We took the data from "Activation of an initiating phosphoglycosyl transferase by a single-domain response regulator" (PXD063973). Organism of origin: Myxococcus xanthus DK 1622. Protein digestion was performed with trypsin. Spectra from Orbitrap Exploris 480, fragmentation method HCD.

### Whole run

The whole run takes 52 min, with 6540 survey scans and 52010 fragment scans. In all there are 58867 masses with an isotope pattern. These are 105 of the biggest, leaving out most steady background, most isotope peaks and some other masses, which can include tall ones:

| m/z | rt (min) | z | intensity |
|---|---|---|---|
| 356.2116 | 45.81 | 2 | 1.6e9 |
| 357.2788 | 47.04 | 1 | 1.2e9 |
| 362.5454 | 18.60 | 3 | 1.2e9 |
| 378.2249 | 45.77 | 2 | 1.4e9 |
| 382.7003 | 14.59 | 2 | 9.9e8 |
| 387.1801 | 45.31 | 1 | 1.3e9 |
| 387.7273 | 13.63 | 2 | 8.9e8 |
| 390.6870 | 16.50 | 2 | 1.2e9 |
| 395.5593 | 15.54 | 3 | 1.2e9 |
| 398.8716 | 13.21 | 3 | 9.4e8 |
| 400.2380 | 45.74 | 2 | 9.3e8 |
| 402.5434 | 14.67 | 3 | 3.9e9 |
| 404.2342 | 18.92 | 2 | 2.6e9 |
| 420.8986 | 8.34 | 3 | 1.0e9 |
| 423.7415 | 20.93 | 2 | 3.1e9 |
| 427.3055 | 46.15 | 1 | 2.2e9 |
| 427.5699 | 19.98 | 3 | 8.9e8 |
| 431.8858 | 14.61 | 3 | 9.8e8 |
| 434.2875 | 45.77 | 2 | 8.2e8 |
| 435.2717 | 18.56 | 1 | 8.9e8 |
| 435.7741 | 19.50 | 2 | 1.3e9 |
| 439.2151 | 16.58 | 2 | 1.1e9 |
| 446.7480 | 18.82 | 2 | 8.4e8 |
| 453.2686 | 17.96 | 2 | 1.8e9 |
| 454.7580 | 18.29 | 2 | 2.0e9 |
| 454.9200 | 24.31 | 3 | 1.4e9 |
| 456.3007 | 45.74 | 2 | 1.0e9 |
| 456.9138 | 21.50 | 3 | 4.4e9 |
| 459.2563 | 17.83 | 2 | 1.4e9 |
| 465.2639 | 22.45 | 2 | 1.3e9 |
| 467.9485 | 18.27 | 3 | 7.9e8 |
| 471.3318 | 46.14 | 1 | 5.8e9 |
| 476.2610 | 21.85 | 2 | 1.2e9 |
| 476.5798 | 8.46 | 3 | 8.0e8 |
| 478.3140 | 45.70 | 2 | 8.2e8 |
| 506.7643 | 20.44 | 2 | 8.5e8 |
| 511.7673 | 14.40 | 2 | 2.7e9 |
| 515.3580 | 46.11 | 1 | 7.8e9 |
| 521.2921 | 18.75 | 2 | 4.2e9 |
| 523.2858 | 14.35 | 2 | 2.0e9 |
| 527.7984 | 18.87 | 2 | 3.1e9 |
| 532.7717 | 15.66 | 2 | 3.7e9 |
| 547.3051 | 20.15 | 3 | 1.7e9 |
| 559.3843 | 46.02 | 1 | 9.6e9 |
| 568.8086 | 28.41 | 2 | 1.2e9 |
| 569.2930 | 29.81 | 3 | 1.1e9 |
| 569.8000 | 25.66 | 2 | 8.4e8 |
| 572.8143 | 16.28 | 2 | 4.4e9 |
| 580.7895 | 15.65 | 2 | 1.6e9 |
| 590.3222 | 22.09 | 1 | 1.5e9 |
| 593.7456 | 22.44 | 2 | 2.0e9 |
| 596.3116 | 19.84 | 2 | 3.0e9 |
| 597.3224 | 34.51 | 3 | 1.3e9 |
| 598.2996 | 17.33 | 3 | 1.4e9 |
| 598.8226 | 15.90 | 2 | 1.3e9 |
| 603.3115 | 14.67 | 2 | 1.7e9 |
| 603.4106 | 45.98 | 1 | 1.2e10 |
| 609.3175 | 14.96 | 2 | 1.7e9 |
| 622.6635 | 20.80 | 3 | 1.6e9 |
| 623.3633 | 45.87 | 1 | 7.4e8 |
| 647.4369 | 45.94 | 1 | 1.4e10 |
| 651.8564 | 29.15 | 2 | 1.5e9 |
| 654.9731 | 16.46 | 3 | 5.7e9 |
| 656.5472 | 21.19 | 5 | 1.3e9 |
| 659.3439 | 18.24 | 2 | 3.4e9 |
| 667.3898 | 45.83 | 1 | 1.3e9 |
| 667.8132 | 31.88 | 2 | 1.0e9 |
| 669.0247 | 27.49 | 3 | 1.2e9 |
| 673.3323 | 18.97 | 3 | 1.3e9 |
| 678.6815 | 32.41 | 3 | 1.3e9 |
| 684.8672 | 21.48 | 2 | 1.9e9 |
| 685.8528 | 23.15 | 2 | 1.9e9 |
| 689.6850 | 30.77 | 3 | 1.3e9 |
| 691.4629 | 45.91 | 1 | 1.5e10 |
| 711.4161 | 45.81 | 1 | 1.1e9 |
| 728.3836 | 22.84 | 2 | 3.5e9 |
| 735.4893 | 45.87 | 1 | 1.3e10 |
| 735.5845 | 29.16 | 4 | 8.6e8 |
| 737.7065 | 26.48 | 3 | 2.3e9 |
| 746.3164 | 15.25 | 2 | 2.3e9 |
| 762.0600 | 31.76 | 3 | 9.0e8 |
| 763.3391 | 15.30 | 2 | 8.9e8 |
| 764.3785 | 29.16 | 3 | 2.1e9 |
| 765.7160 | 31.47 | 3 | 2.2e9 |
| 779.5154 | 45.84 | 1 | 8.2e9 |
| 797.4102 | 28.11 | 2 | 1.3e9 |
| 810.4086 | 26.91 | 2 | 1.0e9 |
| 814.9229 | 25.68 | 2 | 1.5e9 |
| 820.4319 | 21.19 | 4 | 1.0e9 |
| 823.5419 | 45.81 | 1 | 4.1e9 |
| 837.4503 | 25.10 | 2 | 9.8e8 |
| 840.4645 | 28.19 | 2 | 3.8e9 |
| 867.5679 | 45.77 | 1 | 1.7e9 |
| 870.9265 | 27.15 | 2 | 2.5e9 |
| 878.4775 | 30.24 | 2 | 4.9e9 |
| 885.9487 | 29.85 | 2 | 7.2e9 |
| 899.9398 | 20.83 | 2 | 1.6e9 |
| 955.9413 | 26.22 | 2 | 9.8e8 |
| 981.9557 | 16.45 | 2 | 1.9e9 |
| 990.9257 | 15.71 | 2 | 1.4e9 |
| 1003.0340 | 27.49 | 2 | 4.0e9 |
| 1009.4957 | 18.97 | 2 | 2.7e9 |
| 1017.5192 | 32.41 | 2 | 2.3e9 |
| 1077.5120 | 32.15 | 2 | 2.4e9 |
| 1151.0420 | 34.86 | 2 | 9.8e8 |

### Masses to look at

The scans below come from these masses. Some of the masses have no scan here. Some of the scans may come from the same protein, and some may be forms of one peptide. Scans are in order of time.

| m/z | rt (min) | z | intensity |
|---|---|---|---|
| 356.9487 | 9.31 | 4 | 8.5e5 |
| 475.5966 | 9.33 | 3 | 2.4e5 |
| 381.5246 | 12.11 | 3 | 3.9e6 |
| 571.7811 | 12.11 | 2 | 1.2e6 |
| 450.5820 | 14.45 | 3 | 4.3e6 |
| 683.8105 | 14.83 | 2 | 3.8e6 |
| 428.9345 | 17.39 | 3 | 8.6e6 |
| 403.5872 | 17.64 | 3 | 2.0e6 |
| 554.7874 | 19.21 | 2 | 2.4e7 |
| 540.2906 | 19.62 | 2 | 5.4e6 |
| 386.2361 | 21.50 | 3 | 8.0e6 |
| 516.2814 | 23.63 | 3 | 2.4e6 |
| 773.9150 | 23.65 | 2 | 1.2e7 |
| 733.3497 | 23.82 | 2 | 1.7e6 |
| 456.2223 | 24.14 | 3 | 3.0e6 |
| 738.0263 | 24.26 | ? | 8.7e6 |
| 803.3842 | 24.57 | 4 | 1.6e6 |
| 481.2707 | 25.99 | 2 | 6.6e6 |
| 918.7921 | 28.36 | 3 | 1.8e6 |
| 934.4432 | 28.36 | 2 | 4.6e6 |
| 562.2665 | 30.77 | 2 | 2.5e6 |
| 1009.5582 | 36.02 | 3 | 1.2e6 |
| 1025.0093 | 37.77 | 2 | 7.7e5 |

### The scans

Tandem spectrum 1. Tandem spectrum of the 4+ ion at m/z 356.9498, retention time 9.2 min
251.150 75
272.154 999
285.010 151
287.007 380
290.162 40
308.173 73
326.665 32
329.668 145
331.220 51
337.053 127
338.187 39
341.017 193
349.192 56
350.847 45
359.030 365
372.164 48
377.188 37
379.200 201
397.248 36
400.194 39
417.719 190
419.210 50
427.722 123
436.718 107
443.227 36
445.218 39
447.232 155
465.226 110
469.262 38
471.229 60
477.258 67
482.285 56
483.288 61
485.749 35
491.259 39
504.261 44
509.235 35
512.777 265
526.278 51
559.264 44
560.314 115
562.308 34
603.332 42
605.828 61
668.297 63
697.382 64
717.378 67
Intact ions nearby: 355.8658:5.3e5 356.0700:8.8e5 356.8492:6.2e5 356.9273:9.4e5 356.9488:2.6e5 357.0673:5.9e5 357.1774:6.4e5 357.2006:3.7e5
Hits: {"TLSVAVHNHYKR": "90%"}
Protein: ATP-dependent Clp protease ATP-binding subunit ClpX (clpX, Q9X5N1)
Fragment annotation:
419.21: y6-NH3++
427.72: y6++
477.26: y7++
504.26: y8-NH3++
512.78: y8++
562.31: y9++
603.33: y4+
605.83: y10++
717.38: y5+

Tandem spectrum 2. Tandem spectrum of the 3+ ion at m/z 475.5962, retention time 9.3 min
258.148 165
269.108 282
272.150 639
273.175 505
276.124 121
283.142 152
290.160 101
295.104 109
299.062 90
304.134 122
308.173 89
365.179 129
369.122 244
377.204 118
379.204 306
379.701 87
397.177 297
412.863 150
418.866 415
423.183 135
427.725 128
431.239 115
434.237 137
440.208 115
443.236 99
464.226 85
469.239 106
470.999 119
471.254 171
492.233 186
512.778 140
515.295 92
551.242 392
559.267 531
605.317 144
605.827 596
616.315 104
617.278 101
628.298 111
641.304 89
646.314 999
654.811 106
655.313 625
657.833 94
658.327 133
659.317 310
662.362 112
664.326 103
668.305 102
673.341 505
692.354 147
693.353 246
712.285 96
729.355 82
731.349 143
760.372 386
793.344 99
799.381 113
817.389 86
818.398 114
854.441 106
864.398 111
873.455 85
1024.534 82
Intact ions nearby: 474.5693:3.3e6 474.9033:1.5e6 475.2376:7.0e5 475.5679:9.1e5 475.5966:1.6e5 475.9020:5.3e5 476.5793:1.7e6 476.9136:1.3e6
The same neutral mass as scan 1, in a different charge state and at about the same time. Recurring here: that scan's y6++, y8++ and y10++.
Hits: {"TLSVAVHNHYKR": "90%"}
Protein: ATP-dependent Clp protease ATP-binding subunit ClpX (clpX, Q9X5N1)
Fragment annotation:
427.73: y6++
471.25: b9-H2O++
512.78: y8++
605.83: y10++
662.36: y11++
854.44: y6+
1024.53: y8+
Probably co-isolated: ISRGEDASLDTEK, charge 3, m/z 474.24; its peaks: y3+ 377.20, y4+ 492.23, y5+ 605.32, b7+ 729.36

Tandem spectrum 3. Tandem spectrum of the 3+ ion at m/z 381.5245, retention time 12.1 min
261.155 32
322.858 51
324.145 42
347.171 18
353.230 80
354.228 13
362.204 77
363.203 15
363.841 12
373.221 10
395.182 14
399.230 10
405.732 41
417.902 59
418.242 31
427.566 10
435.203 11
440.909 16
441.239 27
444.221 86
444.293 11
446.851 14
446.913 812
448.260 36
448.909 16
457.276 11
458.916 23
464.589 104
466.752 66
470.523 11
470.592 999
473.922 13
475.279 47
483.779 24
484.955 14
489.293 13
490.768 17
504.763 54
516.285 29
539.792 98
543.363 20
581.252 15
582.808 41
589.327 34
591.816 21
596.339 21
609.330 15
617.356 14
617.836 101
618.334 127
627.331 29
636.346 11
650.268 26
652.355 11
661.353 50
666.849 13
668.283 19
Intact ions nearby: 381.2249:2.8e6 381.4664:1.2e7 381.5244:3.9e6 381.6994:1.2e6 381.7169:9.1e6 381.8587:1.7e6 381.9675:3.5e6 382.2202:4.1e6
Hits: {"WHAEGSLTNK": "90%"}
Protein: prolyl oligopeptidase (MXAN_3129, Q1D7P1)
Fragment annotation:
261.16: y2+
324.15: b2+
362.20: y3+
395.18: b3+
457.28: y4-H2O+
475.28: y4+
581.25: b5+
650.27: b6-H2O+
668.28: b6+

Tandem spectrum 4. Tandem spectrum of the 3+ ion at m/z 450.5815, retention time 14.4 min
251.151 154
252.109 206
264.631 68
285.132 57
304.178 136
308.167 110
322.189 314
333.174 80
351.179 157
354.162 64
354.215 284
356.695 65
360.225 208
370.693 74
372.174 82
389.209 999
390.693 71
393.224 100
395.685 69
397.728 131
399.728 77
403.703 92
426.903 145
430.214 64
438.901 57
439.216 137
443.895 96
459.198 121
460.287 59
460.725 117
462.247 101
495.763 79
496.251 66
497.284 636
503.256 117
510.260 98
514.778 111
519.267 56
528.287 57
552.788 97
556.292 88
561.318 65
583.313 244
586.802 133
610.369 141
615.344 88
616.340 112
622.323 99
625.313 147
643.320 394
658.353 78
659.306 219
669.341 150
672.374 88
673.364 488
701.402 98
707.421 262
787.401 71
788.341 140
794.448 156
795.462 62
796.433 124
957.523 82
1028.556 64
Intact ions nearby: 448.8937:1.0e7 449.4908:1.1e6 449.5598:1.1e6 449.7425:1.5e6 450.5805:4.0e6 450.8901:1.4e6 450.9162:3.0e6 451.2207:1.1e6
Hits: {"ALHAYSPLHNVK": "99%"}
Protein: prolyl oligopeptidase (MXAN_3129, Q1D7P1)
Fragment annotation:
251.15: LH internal
252.11: HN internal
304.18: b3-H2O+
322.19: b3+
351.18: HNV internal
354.22: y6++
360.23: y3+
370.69: b7++
389.21: y10+++
393.22: b4+
397.73: y7++
426.90: y11+++
459.20: HAYS internal
462.25: PLHN internal
495.76: b9++
497.28: y4+
514.78: y9++
552.79: b10++
556.29: b5+
561.32: PLHNV internal
583.31: y10++
610.37: y5+
625.31: b6-H2O+
643.32: b6+
707.42: y6+
794.45: y7+
957.52: y8+
1028.56: y9+

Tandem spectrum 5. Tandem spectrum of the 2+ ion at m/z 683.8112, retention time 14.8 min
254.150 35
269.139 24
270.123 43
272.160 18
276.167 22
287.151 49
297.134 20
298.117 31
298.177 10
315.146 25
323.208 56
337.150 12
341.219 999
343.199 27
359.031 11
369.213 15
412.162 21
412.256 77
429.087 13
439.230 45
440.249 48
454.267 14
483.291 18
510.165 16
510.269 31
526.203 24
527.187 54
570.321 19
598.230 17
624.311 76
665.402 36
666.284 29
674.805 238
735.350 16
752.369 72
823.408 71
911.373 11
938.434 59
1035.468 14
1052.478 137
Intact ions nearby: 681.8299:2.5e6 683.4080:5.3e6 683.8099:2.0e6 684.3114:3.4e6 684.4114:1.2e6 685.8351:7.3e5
Hits: {"QWNDAQNAYTR": "99%"}
Protein: prolyl oligopeptidase (MXAN_3129, Q1D7P1)
Fragment annotation:
276.17: y2+
287.15: a2+
297.13: b2-H2O+
298.12: b2-NH3+
315.15: b2+
412.16: b3-NH3+
439.23: y3+
510.27: y4+
526.20: b4-H2O+
527.19: b4-NH3+
598.23: b5-NH3+
624.31: y5+
674.81: parent-H2O++
735.35: y6-NH3+
752.37: y6+
823.41: y7+
911.37: b8-NH3+
938.43: y8+
1052.48: y9+

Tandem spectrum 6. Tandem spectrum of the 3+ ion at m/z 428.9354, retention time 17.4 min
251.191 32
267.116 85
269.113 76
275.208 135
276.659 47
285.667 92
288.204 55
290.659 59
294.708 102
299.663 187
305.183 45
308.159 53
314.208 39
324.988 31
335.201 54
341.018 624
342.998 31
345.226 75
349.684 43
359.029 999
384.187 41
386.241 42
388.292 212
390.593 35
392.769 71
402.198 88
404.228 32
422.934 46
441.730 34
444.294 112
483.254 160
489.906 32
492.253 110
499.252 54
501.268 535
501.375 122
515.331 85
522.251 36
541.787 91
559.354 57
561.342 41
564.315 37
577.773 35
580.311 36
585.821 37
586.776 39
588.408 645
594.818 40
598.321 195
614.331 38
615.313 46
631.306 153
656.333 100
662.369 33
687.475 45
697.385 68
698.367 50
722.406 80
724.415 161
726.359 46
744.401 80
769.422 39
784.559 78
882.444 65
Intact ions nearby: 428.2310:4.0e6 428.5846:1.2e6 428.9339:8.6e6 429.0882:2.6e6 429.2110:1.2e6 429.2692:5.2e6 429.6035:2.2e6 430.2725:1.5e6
Hits: {"DGTKVPVSILKK": "99%"}
Protein: prolyl oligopeptidase (MXAN_3129, Q1D7P1)
Fragment annotation:
251.19: y4++
275.21: y2+
290.66: b6-H2O++
294.71: y5++
299.66: b6++
314.21: SIL internal
384.19: b4-H2O+
386.24: GTKV internal
388.29: y3+
390.59: y11+++
392.77: y7++
402.20: b4+
422.93: parent-H2O+++
483.25: b5-H2O+
501.27: b5+
501.38: y4+
580.31: b6-H2O+
588.41: y5+
598.32: b6+
687.48: y6+
697.39: b7+
Probably co-isolated: KGTAPSNLAVIGR, charge 3, m/z 428.59; its peaks: y3+ 345.23, y4+ 444.29, y5+ 515.33, b7+ 656.33, b8+ 769.42

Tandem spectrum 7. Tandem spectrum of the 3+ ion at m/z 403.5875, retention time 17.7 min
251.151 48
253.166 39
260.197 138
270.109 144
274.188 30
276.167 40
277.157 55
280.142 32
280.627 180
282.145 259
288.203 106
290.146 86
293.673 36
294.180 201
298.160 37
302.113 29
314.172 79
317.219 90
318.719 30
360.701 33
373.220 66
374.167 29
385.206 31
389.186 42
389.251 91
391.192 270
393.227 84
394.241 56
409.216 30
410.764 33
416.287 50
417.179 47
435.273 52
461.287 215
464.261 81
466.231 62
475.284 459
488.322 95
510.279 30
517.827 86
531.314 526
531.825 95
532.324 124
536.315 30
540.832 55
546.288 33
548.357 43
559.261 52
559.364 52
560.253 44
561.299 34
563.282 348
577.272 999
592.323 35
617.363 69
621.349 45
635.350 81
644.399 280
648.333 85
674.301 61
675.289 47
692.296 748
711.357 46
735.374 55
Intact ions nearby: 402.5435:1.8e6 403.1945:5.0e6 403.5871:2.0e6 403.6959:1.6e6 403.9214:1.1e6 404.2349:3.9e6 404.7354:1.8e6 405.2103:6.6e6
Hits: {"LRIPRPSEIK": "55%"}
Protein: ATP-dependent Clp protease ATP-binding subunit ClpX (clpX, Q9X5N1), if the peptide is right
Fragment annotation:
253.17: b2-NH3+
260.20: y2+
276.17: y7+++
318.72: b5++
410.76: b7++
475.28: b8++
531.83: b9++
532.32: b9++ 13C

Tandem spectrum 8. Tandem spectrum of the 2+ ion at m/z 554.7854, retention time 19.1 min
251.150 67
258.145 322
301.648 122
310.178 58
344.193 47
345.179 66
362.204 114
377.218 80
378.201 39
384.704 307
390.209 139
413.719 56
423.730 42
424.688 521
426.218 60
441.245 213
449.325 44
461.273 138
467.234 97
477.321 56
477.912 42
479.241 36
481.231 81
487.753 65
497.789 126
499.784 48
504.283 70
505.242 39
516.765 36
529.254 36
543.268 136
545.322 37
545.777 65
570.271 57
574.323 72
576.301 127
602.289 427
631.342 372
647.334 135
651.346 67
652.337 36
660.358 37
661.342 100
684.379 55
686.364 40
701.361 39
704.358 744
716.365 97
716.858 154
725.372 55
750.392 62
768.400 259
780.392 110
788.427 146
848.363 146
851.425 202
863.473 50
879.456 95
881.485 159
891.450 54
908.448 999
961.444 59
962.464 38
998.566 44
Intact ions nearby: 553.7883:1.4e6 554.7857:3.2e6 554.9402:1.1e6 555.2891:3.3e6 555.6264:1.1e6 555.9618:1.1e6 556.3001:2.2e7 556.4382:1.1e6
Hits: {"SLGFGADVQSK": "99%"}
Protein: ATP-dependent Clp protease ATP-binding subunit ClpX (clpX, Q9X5N1)
Fragment annotation:
258.15: b3+
344.19: y3-H2O+
345.18: y3-NH3+
362.20: y3+
426.22: y8++
461.27: y4+
545.78: parent-H2O++
576.30: y5+
647.33: y6+
704.36: y7+
851.43: y8+
908.45: y9+
962.46: b10+

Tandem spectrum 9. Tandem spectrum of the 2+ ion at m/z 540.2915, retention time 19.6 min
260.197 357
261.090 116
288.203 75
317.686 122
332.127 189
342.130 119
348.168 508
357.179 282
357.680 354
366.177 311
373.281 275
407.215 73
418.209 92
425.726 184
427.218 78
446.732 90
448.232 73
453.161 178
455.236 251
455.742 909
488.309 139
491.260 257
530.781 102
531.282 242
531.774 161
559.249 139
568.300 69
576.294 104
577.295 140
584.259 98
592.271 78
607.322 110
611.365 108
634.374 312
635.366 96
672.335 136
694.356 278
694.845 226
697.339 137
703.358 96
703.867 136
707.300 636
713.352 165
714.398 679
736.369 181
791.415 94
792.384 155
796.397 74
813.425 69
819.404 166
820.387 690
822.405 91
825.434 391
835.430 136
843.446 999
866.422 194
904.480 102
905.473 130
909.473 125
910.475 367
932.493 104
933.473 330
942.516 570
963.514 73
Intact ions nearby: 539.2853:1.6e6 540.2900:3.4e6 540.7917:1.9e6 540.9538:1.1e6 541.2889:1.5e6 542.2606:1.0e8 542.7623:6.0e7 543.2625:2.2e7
Hits: {"HVEPEDLLK": "99%"}
Protein: ATP-dependent Clp protease ATP-binding subunit ClpX (clpX, Q9X5N1)
Fragment annotation:
260.20: y2+
342.13: PED internal
348.17: b3-H2O+
366.18: b3+
373.28: y3+
488.31: y4+
531.28: parent-H2O++
531.77: parent-NH3++
568.30: PEDLL internal
592.27: b5+
707.30: b6+
714.40: y6+
792.38: a7+
820.39: b7+
825.43: y7-H2O+
843.45: y7+
905.47: a8+
933.47: b8+
942.52: y8+

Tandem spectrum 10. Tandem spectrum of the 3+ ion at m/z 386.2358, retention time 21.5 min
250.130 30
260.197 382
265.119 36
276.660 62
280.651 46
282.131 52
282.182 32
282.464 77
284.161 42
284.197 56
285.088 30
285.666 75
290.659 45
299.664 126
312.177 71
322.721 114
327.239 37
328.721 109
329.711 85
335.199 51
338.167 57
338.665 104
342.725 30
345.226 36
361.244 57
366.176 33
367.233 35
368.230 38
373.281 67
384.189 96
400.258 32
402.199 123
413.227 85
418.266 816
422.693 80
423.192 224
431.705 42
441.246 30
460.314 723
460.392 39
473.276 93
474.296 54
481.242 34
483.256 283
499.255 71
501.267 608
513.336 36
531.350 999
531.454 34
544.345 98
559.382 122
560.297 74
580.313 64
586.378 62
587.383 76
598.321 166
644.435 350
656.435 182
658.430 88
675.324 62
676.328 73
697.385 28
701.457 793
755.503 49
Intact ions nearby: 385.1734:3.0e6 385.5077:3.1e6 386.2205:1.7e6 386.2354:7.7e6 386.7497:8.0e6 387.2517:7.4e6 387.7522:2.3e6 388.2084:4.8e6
Against scan 6, this peptide measures about 128.10 Da lighter. Recurring here: that scan's b4+, b5+, b6+, b6++ and b7+. Shifted by that mass, divided by the ion's charge: scan 6's y3+ to 260.20 (y2+ here), y4+ to 373.28 (y3+ here), y5+ to 460.31 (y4+ here), y6+ to 559.38 (y5+ here), y7++ to 328.72 (y6++ here).
Hits: {"DGTKVPVSILK": "99%"}
Protein: prolyl oligopeptidase (MXAN_3129, Q1D7P1)
Fragment annotation:
260.20: y2+
284.16: PVS internal
290.66: b6-H2O++
299.66: b6++
328.72: y6++
373.28: y3+
384.19: b4-H2O+
402.20: b4+
460.31: y4+
473.28: a5+
483.26: b5-H2O+
501.27: b5+
559.38: y5+
580.31: b6-H2O+
598.32: b6+
656.44: y6+
697.39: b7+
755.50: y7+

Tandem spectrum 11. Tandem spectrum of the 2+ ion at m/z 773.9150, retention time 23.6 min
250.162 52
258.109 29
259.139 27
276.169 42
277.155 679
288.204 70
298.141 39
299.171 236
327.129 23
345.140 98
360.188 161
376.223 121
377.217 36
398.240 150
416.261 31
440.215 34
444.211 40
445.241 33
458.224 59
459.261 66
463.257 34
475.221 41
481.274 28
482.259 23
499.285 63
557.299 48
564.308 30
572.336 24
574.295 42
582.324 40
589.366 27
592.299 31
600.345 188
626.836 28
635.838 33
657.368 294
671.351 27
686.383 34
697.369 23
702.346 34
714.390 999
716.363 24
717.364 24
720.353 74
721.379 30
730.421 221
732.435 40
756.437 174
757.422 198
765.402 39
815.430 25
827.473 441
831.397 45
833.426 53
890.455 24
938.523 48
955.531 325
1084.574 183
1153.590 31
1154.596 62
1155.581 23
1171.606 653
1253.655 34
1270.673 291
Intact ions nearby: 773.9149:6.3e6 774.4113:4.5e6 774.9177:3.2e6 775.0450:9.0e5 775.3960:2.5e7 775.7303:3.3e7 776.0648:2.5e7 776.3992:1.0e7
Hits: {"LYVSEQLGGPSQLR": "99%"}
Protein: prolyl oligopeptidase (MXAN_3129, Q1D7P1)
Fragment annotation:
258.11: EQ internal
277.16: b2+
288.20: y2+
299.17: QLG internal
327.13: SEQ-H2O internal
345.14: SEQ internal
376.22: b3+
416.26: y3+
444.21: VSEQ internal
445.24: b4-H2O+
458.22: SEQL internal
463.26: b4+
592.30: b5+
600.35: y5+
626.84: y12-H2O++
635.84: y12++
657.37: y6+
697.37: y7-NH3+
702.35: b6-H2O+
714.39: y7+
720.35: b6+
765.40: parent-NH3++
815.43: b7-H2O+
827.47: y8+
890.46: b8+
955.53: y9+
1084.57: y10+
1153.59: y11-H2O+
1171.61: y11+
1253.66: y12-NH3+
1270.67: y12+

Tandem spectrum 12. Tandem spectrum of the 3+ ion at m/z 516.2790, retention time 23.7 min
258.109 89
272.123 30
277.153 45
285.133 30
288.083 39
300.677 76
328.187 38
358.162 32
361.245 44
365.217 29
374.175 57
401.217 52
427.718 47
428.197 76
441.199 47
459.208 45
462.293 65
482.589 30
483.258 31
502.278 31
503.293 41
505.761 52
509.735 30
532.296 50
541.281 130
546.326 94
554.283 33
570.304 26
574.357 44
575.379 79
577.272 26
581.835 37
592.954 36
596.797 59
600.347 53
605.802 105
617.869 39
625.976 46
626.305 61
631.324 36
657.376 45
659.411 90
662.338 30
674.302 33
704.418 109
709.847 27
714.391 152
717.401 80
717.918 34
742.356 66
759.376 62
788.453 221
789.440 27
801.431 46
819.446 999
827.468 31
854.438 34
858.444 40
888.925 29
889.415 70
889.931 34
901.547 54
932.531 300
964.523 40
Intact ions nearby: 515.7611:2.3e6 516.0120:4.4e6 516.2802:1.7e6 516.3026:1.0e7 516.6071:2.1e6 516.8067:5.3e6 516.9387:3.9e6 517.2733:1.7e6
Same neutral mass as scan 11, at another charge and at about the same time. Shared peaks include that scan's b2+, y5+, y6+, y7+ and y8+.
Hits: {"LYVSEQLGGPSQLR": "90%"}
Protein: prolyl oligopeptidase (MXAN_3129, Q1D7P1)
Fragment annotation:
277.15: b2+
300.68: y5++
503.29: y4+
600.35: y5+
657.38: y6+
714.39: y7+
827.47: y8+
Probably co-isolated: VLDELTLTK, charge 2, m/z 516.31; its peaks: b3+ 328.19, y3+ 361.25, y4+ 462.29, y5+ 575.38, y6+ 704.42, y7+ 819.45, y8+ 932.53

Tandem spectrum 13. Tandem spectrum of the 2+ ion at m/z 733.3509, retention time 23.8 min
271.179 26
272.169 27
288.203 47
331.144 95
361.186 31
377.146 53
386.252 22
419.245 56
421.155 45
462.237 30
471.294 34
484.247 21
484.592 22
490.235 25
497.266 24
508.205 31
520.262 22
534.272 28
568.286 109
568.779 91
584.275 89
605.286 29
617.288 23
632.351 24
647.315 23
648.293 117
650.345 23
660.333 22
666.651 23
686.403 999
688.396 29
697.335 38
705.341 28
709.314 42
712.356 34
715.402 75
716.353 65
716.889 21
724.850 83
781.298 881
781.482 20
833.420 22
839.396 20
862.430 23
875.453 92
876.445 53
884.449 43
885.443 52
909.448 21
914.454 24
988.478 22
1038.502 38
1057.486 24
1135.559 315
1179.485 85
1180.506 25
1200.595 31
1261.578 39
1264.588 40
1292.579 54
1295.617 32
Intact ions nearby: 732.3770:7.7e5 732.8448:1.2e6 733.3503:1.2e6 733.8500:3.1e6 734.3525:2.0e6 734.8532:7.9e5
Hits: {"VAC[Carbamidomethyl]PYC[Carbamidomethyl]GALLDAR": "99%"}
Protein: DUF4178 domain-containing protein (MXAN_1181, Q1DD33)
Fragment annotation:
331.14: b3+
361.19: y3+
421.16: C[Carbamidomethyl]PY internal
568.29: y10++
648.29: y11++
715.40: y7+
724.85: parent-NH3++
875.45: y8+
1038.50: y9+
1135.56: y10+

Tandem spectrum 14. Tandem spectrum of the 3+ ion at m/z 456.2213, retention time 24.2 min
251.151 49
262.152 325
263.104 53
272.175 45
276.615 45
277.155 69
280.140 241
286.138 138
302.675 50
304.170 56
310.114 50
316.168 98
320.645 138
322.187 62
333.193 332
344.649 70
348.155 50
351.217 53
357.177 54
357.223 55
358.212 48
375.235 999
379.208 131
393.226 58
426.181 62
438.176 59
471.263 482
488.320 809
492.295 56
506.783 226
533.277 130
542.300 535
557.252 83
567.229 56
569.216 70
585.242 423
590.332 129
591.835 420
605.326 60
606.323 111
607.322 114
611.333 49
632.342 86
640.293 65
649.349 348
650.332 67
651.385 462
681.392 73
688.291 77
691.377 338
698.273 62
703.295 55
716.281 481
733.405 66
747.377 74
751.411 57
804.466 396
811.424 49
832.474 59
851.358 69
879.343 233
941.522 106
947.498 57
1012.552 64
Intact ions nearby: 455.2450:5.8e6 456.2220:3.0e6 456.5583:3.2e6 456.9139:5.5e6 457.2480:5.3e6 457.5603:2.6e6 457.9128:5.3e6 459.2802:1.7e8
Hits: {"FGHDGAMYLLSR": "90%"}
Protein: prolyl oligopeptidase (MXAN_3129, Q1D7P1)
Fragment annotation:
262.15: y2+
310.11: GHD internal
357.22: y3-H2O+
358.21: y3-NH3+
375.24: y3+
488.32: y4+
567.23: b6-H2O+
585.24: b6+
651.39: y5+
688.29: a7+
698.27: b7-H2O+
716.28: b7+
879.34: b8+
Probably co-isolated: ADVAAHITGTVWK, charge 3, m/z 456.91; its peaks: b3+ 286.14, y2+ 333.19, b4+ 357.18, y5+ 590.33, y6+ 691.38, y7+ 804.47, y8+ 941.52, y9+ 1012.55

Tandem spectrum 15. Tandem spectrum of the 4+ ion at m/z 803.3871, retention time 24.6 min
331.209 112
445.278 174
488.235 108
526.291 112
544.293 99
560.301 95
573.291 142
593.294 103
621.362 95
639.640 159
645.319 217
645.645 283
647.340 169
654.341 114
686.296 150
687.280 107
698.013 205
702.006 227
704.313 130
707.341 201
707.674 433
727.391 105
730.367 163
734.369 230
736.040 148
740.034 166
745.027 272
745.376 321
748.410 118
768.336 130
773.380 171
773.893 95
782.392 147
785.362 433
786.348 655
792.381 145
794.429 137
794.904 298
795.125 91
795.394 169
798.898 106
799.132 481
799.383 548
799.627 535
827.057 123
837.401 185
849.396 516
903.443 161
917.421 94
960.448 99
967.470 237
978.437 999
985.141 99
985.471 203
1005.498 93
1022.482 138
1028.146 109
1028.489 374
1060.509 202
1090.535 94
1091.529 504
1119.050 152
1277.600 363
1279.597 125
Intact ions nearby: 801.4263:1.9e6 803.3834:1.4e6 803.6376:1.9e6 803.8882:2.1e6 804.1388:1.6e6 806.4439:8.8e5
Hits: {"KETVDTYHGTAVKDPYQWLEDSSDAQVK": "99%"}
Protein: prolyl oligopeptidase (MXAN_3129, Q1D7P1)
Fragment annotation:
445.28: y4+
560.30: y5+
573.29: b5+
645.32: b17+++
647.34: y6+
707.34: b18+++
707.67: b18+++ 13C
734.37: y7+
745.03: b19+++
773.38: b14++
798.90: parent-H2O++++
799.13: parent-NH3++++
799.38: parent-NH3++++ 13C
799.63: parent-NH3++++ 13C2
837.40: b7+
849.40: y8+
903.44: b16++
967.47: b17++
978.44: y9+
985.14: y26+++
985.47: y26+++ 13C
1028.15: y27+++
1028.49: y27+++ 13C
1060.51: b18++
1090.54: y19++
1091.53: y10+
1119.05: y20++
1277.60: y11+

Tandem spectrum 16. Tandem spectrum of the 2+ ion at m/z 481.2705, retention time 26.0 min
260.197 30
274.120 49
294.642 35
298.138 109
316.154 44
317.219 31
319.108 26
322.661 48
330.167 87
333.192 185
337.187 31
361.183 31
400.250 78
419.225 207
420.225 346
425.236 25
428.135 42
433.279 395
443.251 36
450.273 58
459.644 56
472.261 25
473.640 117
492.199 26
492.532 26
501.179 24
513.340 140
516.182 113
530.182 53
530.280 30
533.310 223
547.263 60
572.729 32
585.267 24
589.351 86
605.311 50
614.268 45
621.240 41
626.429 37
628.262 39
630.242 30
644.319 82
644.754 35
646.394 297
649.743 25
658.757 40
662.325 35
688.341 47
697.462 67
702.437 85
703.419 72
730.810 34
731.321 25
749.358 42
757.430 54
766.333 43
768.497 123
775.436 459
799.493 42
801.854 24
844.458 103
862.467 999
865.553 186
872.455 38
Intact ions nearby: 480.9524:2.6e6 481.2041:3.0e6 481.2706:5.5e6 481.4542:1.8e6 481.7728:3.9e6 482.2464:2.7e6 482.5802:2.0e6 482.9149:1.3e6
Hits: {"VSELLSWK": "99%"}
Protein: prolyl oligopeptidase (MXAN_3129, Q1D7P1)
Fragment annotation:
274.12: SW internal
298.14: b3-H2O+
316.15: b3+
330.17: SEL internal
333.19: y2+
420.23: y3+
443.25: SELL internal
533.31: y4+
646.39: y5+
757.43: y6-H2O+
775.44: y6+
844.46: y7-H2O+
862.47: y7+

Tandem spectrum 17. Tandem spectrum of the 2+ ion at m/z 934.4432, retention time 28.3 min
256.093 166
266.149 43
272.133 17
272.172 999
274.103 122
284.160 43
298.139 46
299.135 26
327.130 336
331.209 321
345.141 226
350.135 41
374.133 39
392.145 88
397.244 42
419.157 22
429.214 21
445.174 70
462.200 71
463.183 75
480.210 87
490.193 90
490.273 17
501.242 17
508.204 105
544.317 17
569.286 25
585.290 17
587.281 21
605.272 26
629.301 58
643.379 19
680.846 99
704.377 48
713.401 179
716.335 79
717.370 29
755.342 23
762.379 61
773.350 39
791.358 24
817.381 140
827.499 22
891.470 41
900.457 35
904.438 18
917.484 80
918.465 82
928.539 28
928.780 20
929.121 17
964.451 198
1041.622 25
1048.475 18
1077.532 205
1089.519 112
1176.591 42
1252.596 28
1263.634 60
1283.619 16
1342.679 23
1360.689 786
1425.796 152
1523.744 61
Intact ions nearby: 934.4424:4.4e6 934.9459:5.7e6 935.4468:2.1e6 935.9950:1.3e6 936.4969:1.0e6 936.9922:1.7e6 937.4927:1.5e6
Hits: {"DGTAYPSVLFTSGANDPR": "99%"}
Protein: prolyl oligopeptidase (MXAN_3129, Q1D7P1)
Fragment annotation:
256.09: b3-H2O+
266.15: PSV-H2O internal
272.17: y2+
274.10: b3+
284.16: PSV internal
327.13: b4-H2O+
345.14: b4+
397.24: PSVL internal
480.21: a5+
490.19: b5-H2O+
501.24: y4+
508.20: b5+
544.32: PSVLF internal
629.30: y6+
680.85: y13++
716.34: y7+
762.38: y14++
773.35: b8-H2O+
791.36: b8+
817.38: y8+
904.44: b9+
964.45: y9+
1077.53: y10+
1176.59: y11+
1263.63: y12+
1342.68: y13-H2O+
1360.69: y13+
1523.74: y14+

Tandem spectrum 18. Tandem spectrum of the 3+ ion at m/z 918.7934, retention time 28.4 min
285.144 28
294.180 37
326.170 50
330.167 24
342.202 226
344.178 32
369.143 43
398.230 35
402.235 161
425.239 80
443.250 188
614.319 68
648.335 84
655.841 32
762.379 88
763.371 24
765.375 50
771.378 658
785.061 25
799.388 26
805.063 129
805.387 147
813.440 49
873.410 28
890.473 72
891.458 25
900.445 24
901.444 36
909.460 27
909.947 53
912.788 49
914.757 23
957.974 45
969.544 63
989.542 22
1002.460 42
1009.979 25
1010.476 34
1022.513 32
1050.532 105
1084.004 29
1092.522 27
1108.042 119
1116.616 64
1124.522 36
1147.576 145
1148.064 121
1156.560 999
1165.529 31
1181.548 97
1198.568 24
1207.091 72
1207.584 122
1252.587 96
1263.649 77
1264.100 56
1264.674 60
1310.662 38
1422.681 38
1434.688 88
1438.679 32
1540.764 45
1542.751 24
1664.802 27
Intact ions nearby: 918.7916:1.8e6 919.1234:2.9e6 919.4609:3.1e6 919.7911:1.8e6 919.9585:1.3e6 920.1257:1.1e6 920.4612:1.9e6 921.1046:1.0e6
Hits: {"VELTPN[Deamidated]GQFNITEYGTVKNPEQFK": "95%"}
Protein: prolyl oligopeptidase (MXAN_3129, Q1D7P1)
Fragment annotation:
294.18: y2+
342.20: b3+
425.24: b4-H2O+
443.25: b4+
648.34: y5+
655.84: y11++
762.38: y6+
805.06: y21+++
890.47: y7+
912.79: parent-H2O+++
957.97: y16++
989.54: y8+
1050.53: y18++
1108.04: y19++
1147.58: y20-H2O++
1148.06: y20-NH3++
1156.56: y20++
1198.57: y21-NH3++
1207.09: y21++
1207.58: y21++ 13C
1263.65: y22++
1310.66: y11+
1422.68: y12-NH3+
1540.76: y13+
1664.80: b15+

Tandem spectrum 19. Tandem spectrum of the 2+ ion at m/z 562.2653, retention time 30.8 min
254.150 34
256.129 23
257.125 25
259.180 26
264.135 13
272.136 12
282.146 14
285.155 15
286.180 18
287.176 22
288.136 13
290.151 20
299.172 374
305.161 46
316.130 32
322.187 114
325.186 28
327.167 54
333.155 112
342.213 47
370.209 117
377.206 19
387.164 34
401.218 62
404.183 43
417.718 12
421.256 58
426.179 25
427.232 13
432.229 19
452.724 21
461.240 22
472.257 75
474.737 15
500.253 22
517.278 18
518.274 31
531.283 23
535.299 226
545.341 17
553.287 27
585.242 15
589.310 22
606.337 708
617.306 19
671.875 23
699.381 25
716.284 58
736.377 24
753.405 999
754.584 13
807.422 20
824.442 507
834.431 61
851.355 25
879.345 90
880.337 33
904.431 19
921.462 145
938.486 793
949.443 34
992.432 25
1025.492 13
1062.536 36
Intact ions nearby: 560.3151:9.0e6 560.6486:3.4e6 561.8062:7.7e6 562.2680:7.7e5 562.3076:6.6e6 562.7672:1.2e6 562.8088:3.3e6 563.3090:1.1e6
Compared with scan 14, this peptide measures about 243.13 Da lighter. Shared peaks include that scan's b6+, b7+ and b8+.
Hits: {"FGHDGAMYLL": "55%"}
Protein: prolyl oligopeptidase (MXAN_3129, Q1D7P1), if the peptide is right
Fragment annotation:
585.24: b6+
716.28: b7+
851.36: a8+
879.35: b8+
992.43: b9+

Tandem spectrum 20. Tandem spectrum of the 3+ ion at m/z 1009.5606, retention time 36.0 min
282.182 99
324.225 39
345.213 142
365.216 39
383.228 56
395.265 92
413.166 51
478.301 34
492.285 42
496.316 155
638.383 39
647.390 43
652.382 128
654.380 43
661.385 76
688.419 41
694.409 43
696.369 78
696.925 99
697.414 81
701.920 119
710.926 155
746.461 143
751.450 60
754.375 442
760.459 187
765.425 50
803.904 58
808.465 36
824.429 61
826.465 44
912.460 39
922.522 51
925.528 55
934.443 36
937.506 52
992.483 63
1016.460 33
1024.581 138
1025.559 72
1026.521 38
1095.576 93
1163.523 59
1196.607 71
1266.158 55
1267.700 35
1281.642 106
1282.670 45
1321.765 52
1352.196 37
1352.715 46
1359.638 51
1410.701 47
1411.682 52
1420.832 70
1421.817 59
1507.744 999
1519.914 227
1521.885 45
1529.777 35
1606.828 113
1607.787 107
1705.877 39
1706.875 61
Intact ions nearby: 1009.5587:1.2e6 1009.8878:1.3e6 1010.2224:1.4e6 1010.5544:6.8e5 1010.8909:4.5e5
Hits: {"LPLATPTLDKATVVVPEGEASIQGFFPTK": "90%"}
Protein: prolyl oligopeptidase (MXAN_3129, Q1D7P1)
Fragment annotation:
282.18: PLA internal
324.23: b3+
345.21: y3+
383.23: PLAT internal
395.27: b4+
413.17: PEGE internal
478.30: b5-H2O+
492.29: y4+
496.32: b5+
652.38: b13-H2O++
661.39: b13++
694.41: b7+
696.37: y6+
701.92: b14-H2O++
710.93: b14++
751.45: b15-H2O++
754.38: y14++
760.46: b15++
803.90: y15++
824.43: y7+
922.52: b9+
937.51: y8+
1095.58: y10+
1266.16: y24++
1281.64: y12+
1321.77: b13+
1352.20: y26++
1410.70: y13+
1420.83: b14+
1507.74: y14+
1519.91: b15+
1606.83: y15+
1705.88: y16+
1706.88: y16+ 13C

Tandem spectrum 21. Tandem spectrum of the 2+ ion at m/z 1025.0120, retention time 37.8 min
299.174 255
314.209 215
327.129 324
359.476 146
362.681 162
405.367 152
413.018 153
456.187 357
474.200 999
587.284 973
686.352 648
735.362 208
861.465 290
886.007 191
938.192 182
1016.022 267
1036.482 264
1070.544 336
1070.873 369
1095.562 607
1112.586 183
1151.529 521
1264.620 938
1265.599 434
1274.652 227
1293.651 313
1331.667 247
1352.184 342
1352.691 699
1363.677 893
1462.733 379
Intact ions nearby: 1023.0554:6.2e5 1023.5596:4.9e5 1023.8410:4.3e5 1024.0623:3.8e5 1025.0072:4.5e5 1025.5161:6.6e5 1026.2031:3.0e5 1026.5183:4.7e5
Hits: {"[Gln->pyro-Glu]-QQSFLVVLDSVDDTSKER": "90%"}
Protein: prolyl oligopeptidase (MXAN_3129, Q1D7P1)
Fragment annotation:
327.13: b3+
456.19: b4-H2O+
474.20: b4+
587.28: b5+
686.35: b6+
735.36: y6+
1016.02: parent-H2O++
1036.48: y9+
1151.53: y10+
1264.62: y11+
1363.68: y12+
1462.73: y13+

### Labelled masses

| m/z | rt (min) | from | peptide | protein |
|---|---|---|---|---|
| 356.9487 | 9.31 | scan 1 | TLSVAVHNHYKR | clpX |
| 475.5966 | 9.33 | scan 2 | TLSVAVHNHYKR | clpX |
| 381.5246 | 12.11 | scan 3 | WHAEGSLTNK | prolyl oligopeptidase (Q1D7P1) |
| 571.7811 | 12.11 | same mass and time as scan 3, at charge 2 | WHAEGSLTNK | prolyl oligopeptidase (Q1D7P1) |
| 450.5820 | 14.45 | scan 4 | ALHAYSPLHNVK | prolyl oligopeptidase (Q1D7P1) |
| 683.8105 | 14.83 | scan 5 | QWNDAQNAYTR | prolyl oligopeptidase (Q1D7P1) |
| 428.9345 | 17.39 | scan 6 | DGTKVPVSILKK | prolyl oligopeptidase (Q1D7P1) |
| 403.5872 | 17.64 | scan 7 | LRIPRPSEIK (uncertain) | clpX, if the peptide is right |
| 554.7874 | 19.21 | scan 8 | SLGFGADVQSK | clpX |
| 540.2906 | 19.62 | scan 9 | HVEPEDLLK | clpX |
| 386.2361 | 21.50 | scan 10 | DGTKVPVSILK | prolyl oligopeptidase (Q1D7P1) |
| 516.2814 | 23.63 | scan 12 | LYVSEQLGGPSQLR | prolyl oligopeptidase (Q1D7P1) |
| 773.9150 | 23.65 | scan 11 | LYVSEQLGGPSQLR | prolyl oligopeptidase (Q1D7P1) |
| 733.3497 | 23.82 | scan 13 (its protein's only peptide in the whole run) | VAC[Carbamidomethyl]PYC[Carbamidomethyl]GALLDAR | DUF4178 domain-containing protein (Q1DD33) (rests on one peptide) |
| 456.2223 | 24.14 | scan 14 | FGHDGAMYLLSR | prolyl oligopeptidase (Q1D7P1) |
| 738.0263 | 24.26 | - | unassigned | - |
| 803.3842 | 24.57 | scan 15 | KETVDTYHGTAVKDPYQWLEDSSDAQVK | prolyl oligopeptidase (Q1D7P1) |
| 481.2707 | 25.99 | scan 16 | VSELLSWK | prolyl oligopeptidase (Q1D7P1) |
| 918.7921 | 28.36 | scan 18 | VELTPN[Deamidated]GQFNITEYGTVKNPEQFK | prolyl oligopeptidase (Q1D7P1) |
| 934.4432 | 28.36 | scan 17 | DGTAYPSVLFTSGANDPR | prolyl oligopeptidase (Q1D7P1) |
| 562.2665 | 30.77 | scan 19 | FGHDGAMYLL (uncertain) | prolyl oligopeptidase (Q1D7P1), if the peptide is right |
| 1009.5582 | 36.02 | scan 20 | LPLATPTLDKATVVVPEGEASIQGFFPTK | prolyl oligopeptidase (Q1D7P1) |
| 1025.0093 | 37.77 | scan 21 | [Gln->pyro-Glu]-QQSFLVVLDSVDDTSKER | prolyl oligopeptidase (Q1D7P1) |

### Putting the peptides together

- Scans 1, 2, 8 and 9: 3 peptides of ATP-dependent Clp protease ATP-binding subunit ClpX (clpX, Q9X5N1). These scans cover residues 88-99, 267-277 and 288-296 of its 427 residues. Scan 7 may belong here too.
- Scans 3, 4, 5, 6, 10, 11, 12, 14, 15, 16, 17, 18, 20 and 21: 13 peptides of prolyl oligopeptidase (MXAN_3129, Q1D7P1). These scans cover residues 44-82, 98-105, 129-146, 322-333, 344-372, 375-388, 469-480, 536-545 and 608-661 of its 735 residues. Scan 19 may belong here too.